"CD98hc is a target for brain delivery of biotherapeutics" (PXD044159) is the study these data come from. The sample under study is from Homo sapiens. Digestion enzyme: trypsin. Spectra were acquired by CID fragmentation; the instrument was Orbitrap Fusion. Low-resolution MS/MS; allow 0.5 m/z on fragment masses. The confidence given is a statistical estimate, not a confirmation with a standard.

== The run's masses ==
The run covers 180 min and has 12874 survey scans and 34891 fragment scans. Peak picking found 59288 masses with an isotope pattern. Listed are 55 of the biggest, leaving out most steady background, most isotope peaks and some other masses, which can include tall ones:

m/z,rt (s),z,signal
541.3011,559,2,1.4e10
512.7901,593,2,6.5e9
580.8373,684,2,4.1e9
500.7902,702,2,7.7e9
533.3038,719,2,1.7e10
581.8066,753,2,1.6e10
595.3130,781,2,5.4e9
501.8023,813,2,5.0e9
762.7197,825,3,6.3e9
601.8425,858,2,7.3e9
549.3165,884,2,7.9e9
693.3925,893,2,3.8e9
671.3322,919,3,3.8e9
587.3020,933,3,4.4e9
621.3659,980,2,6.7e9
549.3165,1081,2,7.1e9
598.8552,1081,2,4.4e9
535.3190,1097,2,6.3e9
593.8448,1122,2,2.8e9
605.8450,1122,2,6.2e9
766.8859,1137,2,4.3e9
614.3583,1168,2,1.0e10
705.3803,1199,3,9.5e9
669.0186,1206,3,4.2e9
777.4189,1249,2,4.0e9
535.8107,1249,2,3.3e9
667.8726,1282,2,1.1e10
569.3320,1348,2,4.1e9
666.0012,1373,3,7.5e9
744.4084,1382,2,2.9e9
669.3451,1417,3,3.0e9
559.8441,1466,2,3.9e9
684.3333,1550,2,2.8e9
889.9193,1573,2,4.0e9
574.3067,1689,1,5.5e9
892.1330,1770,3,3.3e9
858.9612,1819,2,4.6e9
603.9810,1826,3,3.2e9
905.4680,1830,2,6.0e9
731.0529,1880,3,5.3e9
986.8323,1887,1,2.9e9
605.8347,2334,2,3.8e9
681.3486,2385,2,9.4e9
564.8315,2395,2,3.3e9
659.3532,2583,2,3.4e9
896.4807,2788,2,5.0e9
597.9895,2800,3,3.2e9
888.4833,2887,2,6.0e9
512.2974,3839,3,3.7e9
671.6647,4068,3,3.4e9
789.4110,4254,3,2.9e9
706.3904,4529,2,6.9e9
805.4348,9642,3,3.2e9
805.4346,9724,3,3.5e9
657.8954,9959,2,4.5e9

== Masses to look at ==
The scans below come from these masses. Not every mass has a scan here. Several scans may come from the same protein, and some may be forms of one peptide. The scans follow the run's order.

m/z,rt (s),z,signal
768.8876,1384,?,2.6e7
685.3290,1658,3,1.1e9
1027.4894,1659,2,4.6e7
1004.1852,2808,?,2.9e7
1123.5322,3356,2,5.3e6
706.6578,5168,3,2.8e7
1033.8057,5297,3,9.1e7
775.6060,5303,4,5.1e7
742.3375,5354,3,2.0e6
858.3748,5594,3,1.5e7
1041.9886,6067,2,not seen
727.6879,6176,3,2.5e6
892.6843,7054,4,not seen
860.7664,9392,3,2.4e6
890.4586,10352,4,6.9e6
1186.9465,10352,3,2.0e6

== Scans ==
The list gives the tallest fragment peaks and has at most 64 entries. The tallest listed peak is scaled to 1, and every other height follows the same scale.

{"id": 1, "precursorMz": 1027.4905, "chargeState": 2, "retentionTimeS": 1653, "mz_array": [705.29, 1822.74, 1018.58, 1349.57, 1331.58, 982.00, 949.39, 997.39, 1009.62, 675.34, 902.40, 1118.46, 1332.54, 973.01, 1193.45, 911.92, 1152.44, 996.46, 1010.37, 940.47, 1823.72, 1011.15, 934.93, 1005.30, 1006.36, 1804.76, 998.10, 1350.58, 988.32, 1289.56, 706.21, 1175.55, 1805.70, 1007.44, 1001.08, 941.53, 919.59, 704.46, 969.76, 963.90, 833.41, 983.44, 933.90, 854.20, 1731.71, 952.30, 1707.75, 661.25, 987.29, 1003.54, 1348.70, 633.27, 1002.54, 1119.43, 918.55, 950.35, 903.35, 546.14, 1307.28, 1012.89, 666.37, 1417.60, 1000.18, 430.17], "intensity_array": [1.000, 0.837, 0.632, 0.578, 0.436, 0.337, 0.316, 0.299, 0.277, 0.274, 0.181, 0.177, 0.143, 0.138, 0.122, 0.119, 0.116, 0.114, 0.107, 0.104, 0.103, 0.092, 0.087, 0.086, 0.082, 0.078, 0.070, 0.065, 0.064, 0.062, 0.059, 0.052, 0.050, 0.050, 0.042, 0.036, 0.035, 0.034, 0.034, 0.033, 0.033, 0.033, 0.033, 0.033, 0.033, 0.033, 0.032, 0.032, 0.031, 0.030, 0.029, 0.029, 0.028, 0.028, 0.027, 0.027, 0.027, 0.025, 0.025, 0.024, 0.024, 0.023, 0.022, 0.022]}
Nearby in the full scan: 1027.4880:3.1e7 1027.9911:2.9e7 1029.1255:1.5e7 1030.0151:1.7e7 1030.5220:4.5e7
Explained peaks:
546.14 y5
706.21 y6
902.40 y8
1349.57 y12
430.17 b2
705.29 b4
833.41 b6
996.46 b7
1152.44 b8
1348.70 b10
1822.74 b14
911.92 b14^2
940.47 b15^2
1804.76 b14-H2O
675.34 y12^2 or b10^2
1331.58 b10-NH3 or y12-H2O
1018.58 prec-H2O^2
903.35 y8 iso1
1350.58 y12 iso1
1823.72 b14 iso1
Peptide: [+229.1629]-VTC[+57.0215]DGAYRPVC[+57.0215]AQDGR (almost certain, 99%)

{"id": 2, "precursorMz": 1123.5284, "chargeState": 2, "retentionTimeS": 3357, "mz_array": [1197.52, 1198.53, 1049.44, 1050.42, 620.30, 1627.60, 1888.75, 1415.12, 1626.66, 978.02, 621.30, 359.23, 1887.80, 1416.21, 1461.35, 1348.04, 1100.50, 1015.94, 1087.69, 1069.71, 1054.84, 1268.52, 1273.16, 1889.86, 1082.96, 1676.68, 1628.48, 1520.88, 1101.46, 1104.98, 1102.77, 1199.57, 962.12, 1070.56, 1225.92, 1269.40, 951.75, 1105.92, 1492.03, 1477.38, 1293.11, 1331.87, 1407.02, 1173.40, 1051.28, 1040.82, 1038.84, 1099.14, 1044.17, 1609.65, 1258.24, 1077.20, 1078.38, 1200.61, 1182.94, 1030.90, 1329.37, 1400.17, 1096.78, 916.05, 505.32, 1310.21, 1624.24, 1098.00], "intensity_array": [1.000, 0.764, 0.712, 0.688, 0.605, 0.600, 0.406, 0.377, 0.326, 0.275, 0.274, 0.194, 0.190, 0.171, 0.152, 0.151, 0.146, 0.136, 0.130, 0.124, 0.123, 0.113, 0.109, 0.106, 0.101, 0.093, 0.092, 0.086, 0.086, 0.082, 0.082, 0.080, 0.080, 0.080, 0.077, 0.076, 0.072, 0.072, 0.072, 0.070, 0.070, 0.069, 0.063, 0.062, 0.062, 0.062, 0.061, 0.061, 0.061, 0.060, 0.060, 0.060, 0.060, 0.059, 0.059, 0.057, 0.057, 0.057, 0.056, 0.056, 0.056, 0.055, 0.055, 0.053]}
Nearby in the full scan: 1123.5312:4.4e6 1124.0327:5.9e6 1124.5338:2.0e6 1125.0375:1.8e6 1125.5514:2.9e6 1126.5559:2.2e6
Explained peaks:
359.23 y3
1100.50 y10
1197.52 y11
1626.66 y15
1888.75 y17
505.32 b2
620.30 b3
1049.44 b7
1887.80 b15
1609.65 y15-NH3
621.30 b3 iso1
1101.46 y10 iso1
1198.53 y11 iso1
1889.86 y17 iso1
Peptide: K[+229.1629]FDGPC[+57.0215]DPC[+57.0215]QGALPDPSR (about even, 45%); [+229.1629]-KFDGPC[+57.0215]DPC[+57.0215]QGALPDPSR (less likely, 35%)

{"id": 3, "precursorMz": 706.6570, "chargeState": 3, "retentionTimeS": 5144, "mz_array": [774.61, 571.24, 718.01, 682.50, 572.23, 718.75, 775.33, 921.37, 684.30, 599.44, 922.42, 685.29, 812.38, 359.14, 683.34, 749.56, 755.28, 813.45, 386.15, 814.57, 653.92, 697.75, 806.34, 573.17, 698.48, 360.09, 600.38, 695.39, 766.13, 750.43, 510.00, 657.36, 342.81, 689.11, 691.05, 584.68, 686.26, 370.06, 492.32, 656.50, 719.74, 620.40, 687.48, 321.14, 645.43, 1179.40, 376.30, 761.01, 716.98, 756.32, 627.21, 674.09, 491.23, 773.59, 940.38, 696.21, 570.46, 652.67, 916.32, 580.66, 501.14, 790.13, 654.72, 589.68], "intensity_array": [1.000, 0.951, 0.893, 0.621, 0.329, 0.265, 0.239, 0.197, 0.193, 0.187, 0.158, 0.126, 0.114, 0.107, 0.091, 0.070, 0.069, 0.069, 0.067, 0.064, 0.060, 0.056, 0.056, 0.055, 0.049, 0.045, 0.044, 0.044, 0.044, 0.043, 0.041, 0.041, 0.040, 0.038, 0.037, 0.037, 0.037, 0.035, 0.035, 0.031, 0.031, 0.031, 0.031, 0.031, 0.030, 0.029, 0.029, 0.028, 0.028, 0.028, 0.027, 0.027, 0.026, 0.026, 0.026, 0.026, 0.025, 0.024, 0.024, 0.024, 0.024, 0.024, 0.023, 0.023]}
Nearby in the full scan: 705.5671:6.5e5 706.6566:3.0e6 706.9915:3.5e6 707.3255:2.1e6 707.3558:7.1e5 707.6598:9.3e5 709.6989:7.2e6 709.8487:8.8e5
Explained peaks:
359.14 y3
571.24 y5
684.30 y6
755.28 y7
812.38 y8
940.38 y9
599.44 y11^2
492.32 b2
806.34 b5
921.37 b6
589.68 b8^2
682.50 b10^2
718.01 b11^2
774.61 b12^2
572.23 y5 iso1
756.32 y7 iso1
813.45 y8 iso1
Peptide: [+229.1629]-FDGPC[+57.0215]DPC[+57.0215]QGALPDPSR (almost certain, 99%)

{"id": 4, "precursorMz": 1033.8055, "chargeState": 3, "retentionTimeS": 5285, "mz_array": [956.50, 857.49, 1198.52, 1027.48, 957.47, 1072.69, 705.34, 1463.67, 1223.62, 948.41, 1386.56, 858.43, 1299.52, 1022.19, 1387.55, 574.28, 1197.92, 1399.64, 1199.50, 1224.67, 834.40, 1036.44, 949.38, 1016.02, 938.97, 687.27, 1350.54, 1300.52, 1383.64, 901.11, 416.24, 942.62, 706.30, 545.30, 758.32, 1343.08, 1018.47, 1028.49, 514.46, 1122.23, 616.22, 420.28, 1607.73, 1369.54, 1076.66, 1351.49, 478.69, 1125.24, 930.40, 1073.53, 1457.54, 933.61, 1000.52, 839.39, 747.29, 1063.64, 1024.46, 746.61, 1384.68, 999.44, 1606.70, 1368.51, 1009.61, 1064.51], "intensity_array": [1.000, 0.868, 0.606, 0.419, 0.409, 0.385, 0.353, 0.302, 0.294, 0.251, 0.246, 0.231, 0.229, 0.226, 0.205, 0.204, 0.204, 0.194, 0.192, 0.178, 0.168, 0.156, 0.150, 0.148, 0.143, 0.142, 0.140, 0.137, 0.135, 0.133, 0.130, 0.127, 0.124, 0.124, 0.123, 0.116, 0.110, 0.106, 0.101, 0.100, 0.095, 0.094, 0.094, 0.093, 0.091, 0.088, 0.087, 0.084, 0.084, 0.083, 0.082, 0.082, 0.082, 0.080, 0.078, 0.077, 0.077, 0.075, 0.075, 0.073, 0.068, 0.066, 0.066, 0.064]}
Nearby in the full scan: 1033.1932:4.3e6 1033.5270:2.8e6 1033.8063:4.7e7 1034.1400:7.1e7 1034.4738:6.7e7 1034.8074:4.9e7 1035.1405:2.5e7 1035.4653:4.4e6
Explained peaks:
416.24 y3
545.30 y4
705.34 y5
834.40 y6
948.41 y7
1198.52 y9
1299.52 y10
1386.56 y11
1457.54 y12
938.97 y16^2
1072.69 y19^2
1122.23 y20^2
574.28 b3
758.32 b5
956.50 b7
1027.48 b8
514.46 b8^2
1223.62 b10
901.11 b16^2
1076.66 b19^2
1197.92 b21^2
687.27 y5-H2O
1018.47 y8-NH3
1368.51 y11-H2O
1369.54 y11-NH3
1063.64 y19-H2O^2
839.39 b6-H2O
1009.61 b8-H2O
942.62 b17-H2O^2
999.44 a8
857.49 b15^2 or b6
706.30 y5 iso1
949.38 y7 iso1
957.47 b7 iso1
1028.49 b8 iso1
1199.50 y9 iso1
1224.67 b10 iso1
1300.52 y10 iso1
1387.55 y11 iso1
Peptide: [+229.1629]-SPC[+57.0215]PSVVAPVC[+57.0215]GSDASTYSNEC[+57.0215]ELQR (almost certain, 99%)

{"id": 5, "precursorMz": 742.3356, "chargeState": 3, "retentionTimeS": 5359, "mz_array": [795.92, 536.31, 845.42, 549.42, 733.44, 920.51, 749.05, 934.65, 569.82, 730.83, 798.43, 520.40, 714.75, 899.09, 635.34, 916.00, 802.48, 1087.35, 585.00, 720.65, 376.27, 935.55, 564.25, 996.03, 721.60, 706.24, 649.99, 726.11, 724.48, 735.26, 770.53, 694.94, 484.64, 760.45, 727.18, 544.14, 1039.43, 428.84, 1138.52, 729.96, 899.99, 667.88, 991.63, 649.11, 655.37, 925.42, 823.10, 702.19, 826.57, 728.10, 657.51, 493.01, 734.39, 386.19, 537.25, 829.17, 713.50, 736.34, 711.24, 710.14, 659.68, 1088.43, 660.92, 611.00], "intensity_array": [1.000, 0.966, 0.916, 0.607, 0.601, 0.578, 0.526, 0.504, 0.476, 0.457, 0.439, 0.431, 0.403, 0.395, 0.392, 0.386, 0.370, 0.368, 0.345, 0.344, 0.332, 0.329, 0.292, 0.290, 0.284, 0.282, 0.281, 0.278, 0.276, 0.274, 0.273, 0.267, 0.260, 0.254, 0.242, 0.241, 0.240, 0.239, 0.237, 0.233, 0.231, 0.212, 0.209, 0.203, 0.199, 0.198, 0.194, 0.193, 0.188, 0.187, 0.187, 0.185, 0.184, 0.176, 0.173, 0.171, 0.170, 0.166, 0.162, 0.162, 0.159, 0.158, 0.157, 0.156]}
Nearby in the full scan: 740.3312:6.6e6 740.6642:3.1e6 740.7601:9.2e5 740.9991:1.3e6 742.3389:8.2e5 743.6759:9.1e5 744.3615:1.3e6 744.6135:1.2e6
Explained peaks:
386.19 y4
798.43 y8
1087.35 y10
544.14 y10^2
1039.43 b8
1138.52 b9
569.82 b9^2
649.99 b10^2
714.75 b11^2
920.51 b15^2
1088.43 y10 iso1
Peptide: [+229.1629]-GM[+15.9949]LC[+57.0215]GFGAVC[+57.0215]EPN[+0.9840]AEGPGR (more likely than not, 70%)

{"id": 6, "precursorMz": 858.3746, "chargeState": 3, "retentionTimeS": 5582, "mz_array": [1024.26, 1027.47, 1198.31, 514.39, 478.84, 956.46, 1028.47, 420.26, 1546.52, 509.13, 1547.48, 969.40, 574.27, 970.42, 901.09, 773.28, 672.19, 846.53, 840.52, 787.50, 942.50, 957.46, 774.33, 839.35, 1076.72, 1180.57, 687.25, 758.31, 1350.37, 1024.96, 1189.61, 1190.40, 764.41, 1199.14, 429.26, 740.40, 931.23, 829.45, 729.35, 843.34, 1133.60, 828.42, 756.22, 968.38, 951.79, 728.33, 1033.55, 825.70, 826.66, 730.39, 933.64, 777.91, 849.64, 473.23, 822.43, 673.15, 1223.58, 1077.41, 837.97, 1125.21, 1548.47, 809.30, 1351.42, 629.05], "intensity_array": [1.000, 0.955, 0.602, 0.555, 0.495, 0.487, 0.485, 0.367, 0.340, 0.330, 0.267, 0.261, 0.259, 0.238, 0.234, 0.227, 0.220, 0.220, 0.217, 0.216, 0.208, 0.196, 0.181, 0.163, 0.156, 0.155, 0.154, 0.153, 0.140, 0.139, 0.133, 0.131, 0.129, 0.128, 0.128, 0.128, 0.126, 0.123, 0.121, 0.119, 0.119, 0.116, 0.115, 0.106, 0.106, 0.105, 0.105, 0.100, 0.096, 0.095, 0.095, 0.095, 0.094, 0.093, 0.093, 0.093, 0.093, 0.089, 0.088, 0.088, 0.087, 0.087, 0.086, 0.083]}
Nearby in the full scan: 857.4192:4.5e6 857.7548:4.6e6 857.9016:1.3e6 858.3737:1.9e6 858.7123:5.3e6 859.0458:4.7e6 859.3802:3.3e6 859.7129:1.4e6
Relative to scan 4, this peptide measures about 526.29 Da lighter. Shared peaks include scan 4's b5, b7, b8, b8^2, b10, b16^2, b19^2 and b21^2. Shifted by that mass: scan 4's y9 to 672.19 (y5 here), y10 to 773.28 (y6 here), y12 to 931.23 (y8 here).
Explained peaks:
509.13 y4
672.19 y5
773.28 y6
931.23 y8
1350.37 y12
1546.52 y14
574.27 b3
758.31 b5
956.46 b7
478.84 b7^2
1027.47 b8
514.39 b8^2
1223.58 b10
764.41 b13^2
901.09 b16^2
1076.72 b19^2
1133.60 b20^2
1198.31 b21^2
756.22 y6-NH3
740.40 b5-H2O
839.35 b6-H2O
942.50 b17-H2O^2
1024.26 b18-H2O^2
829.45 a6
673.15 y5 iso1
957.46 b7 iso1
1028.47 b8 iso1
1351.42 y12 iso1
1547.48 y14 iso1
Peptide: [+229.1629]-SPC[+57.0215]PSVVAPVC[+57.0215]GSDASTYSNEC[+57.0215] (almost certain, 99%)

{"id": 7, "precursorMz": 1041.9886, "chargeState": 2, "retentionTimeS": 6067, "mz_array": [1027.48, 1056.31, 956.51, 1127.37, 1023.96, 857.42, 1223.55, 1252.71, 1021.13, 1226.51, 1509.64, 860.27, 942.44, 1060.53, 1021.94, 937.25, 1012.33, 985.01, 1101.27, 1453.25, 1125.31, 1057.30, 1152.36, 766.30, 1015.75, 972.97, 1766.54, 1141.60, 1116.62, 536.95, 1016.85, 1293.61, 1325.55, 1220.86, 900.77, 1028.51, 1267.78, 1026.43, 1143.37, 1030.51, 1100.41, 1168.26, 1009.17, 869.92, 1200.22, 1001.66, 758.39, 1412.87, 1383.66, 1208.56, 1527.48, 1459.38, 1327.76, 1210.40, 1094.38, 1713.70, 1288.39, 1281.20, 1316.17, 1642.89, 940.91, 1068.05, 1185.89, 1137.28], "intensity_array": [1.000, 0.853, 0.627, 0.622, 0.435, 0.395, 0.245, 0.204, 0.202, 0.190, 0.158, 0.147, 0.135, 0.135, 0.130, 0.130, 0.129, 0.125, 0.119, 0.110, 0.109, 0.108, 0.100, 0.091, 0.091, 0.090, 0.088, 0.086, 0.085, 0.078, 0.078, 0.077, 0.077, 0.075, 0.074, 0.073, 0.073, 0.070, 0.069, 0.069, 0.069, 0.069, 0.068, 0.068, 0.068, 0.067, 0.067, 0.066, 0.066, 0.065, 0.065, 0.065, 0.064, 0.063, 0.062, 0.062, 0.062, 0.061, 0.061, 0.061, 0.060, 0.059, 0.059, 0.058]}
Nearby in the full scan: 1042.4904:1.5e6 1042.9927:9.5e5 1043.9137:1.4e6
Relative to scan 6, the neutral mass is about 490.14 Da lighter. Recurring here: that scan's b5, b7, b8 and b10. Moved by the same mass: that scan's y12 to 860.27 (y8 here), y14 to 1056.31 (y10 here).
Explained peaks:
860.27 y8
1056.31 y10
1127.37 y11
1226.51 y12
1325.55 y13
1509.64 y15
1766.54 y17
758.39 b5
857.42 b6
956.51 b7
1027.48 b8
1223.55 b10
1383.66 b11
1713.70 b15
1208.56 y12-H2O
1028.51 b8 iso1
1057.30 y10 iso1
Peptide: [+229.1629]-SPC[+57.0215]PSVVAPVC[+57.0215]GSDASTY (almost certain, 99%)

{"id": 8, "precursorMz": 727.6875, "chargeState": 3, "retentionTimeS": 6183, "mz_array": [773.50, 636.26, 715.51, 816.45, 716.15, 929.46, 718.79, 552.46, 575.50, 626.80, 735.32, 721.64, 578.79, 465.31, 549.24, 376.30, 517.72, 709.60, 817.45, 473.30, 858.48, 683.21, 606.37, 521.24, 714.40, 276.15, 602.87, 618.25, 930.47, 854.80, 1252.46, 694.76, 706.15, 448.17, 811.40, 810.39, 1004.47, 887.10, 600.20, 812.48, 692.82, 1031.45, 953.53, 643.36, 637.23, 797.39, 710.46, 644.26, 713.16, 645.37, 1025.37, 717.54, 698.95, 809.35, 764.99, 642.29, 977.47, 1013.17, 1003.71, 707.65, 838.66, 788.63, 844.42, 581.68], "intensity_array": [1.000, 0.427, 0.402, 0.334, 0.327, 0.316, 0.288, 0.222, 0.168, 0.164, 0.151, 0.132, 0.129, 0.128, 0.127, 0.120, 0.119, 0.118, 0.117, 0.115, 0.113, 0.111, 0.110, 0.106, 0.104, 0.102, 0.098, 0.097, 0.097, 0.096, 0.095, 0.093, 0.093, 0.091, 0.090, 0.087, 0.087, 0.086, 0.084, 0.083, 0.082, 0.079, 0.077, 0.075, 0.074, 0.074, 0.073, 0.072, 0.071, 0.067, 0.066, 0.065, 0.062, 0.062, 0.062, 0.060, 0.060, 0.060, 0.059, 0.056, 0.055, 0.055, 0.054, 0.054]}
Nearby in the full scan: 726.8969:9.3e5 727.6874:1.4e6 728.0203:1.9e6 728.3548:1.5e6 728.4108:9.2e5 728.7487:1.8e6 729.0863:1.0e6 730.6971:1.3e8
Explained peaks:
276.15 y2
448.17 y4
549.24 y5
636.26 y6
735.32 y7
977.47 y9
1252.46 y11
626.80 y11^2
683.21 y12^2
788.63 y14^2
606.37 b4
816.45 b6
929.46 b7
602.87 b9^2
773.50 b12^2
953.53 b16^2
473.30 b3-H2O
858.48 b14-H2O^2
887.10 b15-H2O^2
721.64 prec-H2O^3
637.23 y6 iso1
817.45 b6 iso1
930.47 b7 iso1
Peptide: [+229.1629]-GFGDPLIC[+57.0215]DNQVSTGDTR (almost certain, 99%)

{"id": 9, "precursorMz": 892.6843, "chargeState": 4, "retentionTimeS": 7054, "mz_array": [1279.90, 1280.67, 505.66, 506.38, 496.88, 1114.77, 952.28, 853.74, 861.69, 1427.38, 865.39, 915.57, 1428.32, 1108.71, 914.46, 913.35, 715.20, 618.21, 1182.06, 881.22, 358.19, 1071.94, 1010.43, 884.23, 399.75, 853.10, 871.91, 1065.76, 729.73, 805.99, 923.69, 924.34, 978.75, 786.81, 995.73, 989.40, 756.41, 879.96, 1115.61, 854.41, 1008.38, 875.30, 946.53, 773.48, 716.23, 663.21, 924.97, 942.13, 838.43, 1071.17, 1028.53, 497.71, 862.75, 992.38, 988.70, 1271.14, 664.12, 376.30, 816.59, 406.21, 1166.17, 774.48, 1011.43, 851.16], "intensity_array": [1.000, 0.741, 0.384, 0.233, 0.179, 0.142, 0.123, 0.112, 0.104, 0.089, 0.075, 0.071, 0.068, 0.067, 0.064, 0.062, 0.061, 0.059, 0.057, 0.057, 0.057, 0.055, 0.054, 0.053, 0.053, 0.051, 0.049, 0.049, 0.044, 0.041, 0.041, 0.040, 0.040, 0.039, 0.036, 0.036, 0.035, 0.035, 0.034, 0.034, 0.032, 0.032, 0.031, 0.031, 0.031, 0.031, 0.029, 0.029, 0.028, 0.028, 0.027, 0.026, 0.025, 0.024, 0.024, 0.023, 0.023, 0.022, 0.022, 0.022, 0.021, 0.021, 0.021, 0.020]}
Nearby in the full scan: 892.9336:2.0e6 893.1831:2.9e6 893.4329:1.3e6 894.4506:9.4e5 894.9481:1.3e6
Explained peaks:
406.21 y3
618.21 y5
715.20 y6
913.35 y8
1010.43 y9
505.66 y9^2
875.30 y16^2
952.28 y23^3
861.69 b12^2
1279.90 b20^2
853.74 b20^3
1427.38 b23^2
992.38 y9-H2O
496.88 y9-H2O^2
716.23 y6 iso1
1011.43 y9 iso1
Peptide: NLEEVEFC[+57.0215]VEDK[+229.1629]PGTHFTPVPPTPPDAC[+57.0215]R (almost certain, 99%)

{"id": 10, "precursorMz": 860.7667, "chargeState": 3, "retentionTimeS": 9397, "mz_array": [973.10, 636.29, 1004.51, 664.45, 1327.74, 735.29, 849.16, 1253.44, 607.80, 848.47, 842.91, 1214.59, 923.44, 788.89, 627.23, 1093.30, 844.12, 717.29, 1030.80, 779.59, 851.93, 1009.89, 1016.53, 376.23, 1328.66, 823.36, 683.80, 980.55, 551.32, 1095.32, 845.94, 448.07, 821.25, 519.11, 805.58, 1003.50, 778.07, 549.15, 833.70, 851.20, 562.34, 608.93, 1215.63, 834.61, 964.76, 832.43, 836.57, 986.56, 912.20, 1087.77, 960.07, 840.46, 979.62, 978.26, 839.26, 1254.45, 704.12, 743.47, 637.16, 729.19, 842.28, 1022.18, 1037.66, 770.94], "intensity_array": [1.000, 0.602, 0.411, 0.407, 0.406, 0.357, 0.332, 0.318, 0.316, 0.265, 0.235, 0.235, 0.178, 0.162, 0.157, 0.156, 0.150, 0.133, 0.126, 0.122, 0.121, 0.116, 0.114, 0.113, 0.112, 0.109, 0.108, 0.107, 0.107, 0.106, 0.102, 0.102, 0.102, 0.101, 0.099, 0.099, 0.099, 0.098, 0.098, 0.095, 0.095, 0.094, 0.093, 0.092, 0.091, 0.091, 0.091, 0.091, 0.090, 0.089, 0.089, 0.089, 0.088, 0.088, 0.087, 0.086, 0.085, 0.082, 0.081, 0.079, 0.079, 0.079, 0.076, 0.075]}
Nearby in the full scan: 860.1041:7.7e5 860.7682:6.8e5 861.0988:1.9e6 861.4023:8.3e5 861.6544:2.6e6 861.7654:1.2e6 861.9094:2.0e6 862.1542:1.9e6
Against scan 8, this peptide measures about 399.24 Da heavier. Shared peaks include that scan's y4, y5, y6, y7, y11^2 and y14^2. Shifted by that mass, divided by the ion's charge: that scan's b12^2 to 973.10 (b16^2 here).
Explained peaks:
448.07 y4
549.15 y5
636.29 y6
735.29 y7
978.26 y9
1093.30 y10
1253.44 y11
627.23 y11^2
683.80 y12^2
788.89 y14^2
832.43 b6
1004.51 b8
1214.59 b10
607.80 b10^2
1327.74 b11
664.45 b11^2
923.44 b15^2
973.10 b16^2
1016.53 b17^2
717.29 y7-H2O
986.56 b8-H2O
637.16 y6 iso1
1215.63 b10 iso1
1254.45 y11 iso1
1328.66 b11 iso1
Peptide: [+229.1629]-VVISGFGDPLIC[+57.0215]DNQ[+0.9840]VSTGDTR (about even, 60%); [+229.1629]-VVISGFGDPLIC[+57.0215]DN[+0.9840]QVSTGDTR (about even, 40%)

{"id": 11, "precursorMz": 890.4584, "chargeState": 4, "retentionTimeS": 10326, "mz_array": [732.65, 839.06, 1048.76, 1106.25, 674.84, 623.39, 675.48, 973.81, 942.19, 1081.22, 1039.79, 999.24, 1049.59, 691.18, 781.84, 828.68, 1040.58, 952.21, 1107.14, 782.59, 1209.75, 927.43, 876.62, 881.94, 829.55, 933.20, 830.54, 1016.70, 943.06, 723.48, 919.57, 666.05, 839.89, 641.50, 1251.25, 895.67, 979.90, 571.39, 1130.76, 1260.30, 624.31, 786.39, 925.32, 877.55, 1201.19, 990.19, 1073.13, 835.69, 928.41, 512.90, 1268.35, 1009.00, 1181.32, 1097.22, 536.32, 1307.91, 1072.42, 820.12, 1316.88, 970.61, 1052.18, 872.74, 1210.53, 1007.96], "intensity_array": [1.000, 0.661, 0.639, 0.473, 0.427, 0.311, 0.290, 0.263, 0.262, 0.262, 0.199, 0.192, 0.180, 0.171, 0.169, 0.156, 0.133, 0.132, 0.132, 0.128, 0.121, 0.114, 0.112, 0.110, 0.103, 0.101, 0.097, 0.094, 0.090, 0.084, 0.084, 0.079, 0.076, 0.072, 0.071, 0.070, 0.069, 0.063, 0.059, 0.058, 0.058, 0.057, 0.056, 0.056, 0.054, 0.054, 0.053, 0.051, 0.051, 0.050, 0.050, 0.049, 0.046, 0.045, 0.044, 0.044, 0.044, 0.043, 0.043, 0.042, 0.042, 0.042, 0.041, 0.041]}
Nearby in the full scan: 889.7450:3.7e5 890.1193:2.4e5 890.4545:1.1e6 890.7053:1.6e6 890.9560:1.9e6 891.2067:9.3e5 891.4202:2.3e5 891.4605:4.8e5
Explained peaks:
536.32 y2
623.39 y3
786.39 y4
512.90 y6^2
674.84 y9^2
732.65 y10^2
839.06 y12^2
895.67 y13^2
952.21 y14^2
1016.70 y15^2
1081.22 y16^2
1130.76 y17^2
1181.32 y18^2
1209.75 y19^2
1260.30 y20^2
1316.88 y21^2
927.43 b8
571.39 b10^2
942.19 b17^2
999.24 b18^2
1048.76 b19^2
1106.25 b20^2
1268.35 b23^2
876.62 b16-H2O^2
933.20 b17-H2O^2
1039.79 b19-H2O^2
781.84 y11^2 or y18-H2O^3
624.31 y3 iso1
928.41 b8 iso1
Peptide: REEEANVVLTGTVEEILNVDPVQHTYSC[+57.0215]K[+229.1629] (almost certain, 99%)

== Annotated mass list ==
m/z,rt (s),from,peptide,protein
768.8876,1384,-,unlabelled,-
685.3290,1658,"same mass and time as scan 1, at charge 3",[+229.1629]-VTC[+57.0215]DGAYRPVC[+57.0215]AQDGR,AGRN
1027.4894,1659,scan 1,[+229.1629]-VTC[+57.0215]DGAYRPVC[+57.0215]AQDGR,AGRN
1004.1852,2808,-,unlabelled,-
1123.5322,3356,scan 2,K[+229.1629]FDGPC[+57.0215]DPC[+57.0215]QGALPDPSR (only a guess),"AGRN, if the peptide is right"
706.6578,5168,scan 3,[+229.1629]-FDGPC[+57.0215]DPC[+57.0215]QGALPDPSR,AGRN
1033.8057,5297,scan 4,[+229.1629]-SPC[+57.0215]PSVVAPVC[+57.0215]GSDASTYSNEC[+57.0215]ELQR,AGRN
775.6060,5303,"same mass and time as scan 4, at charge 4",[+229.1629]-SPC[+57.0215]PSVVAPVC[+57.0215]GSDASTYSNEC[+57.0215]ELQR,AGRN
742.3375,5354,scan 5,[+229.1629]-GM[+15.9949]LC[+57.0215]GFGAVC[+57.0215]EPN[+0.9840]AEGPGR (uncertain),"AGRN, if the peptide is right"
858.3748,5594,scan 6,[+229.1629]-SPC[+57.0215]PSVVAPVC[+57.0215]GSDASTYSNEC[+57.0215],AGRN
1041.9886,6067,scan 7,[+229.1629]-SPC[+57.0215]PSVVAPVC[+57.0215]GSDASTY,AGRN
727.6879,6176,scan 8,[+229.1629]-GFGDPLIC[+57.0215]DNQVSTGDTR,AGRN
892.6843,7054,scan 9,NLEEVEFC[+57.0215]VEDK[+229.1629]PGTHFTPVPPTPPDAC[+57.0215]R,AGRN
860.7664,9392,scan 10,[+229.1629]-VVISGFGDPLIC[+57.0215]DNQ[+0.9840]VSTGDTR (site uncertain),AGRN
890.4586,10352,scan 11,REEEANVVLTGTVEEILNVDPVQHTYSC[+57.0215]K[+229.1629],AGRN
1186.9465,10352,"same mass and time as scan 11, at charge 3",REEEANVVLTGTVEEILNVDPVQHTYSC[+57.0215]K[+229.1629],AGRN

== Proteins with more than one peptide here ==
- Scans 1, 3, 4, 6, 7, 8, 9, 10 and 11: 9 peptides of Agrin (AGRN, O00468). These scans cover residues 39-67, 92-113, 145-173, 200-225, 313-329 and 419-434 of its 2068 residues. Scans 2 and 5 may belong here too.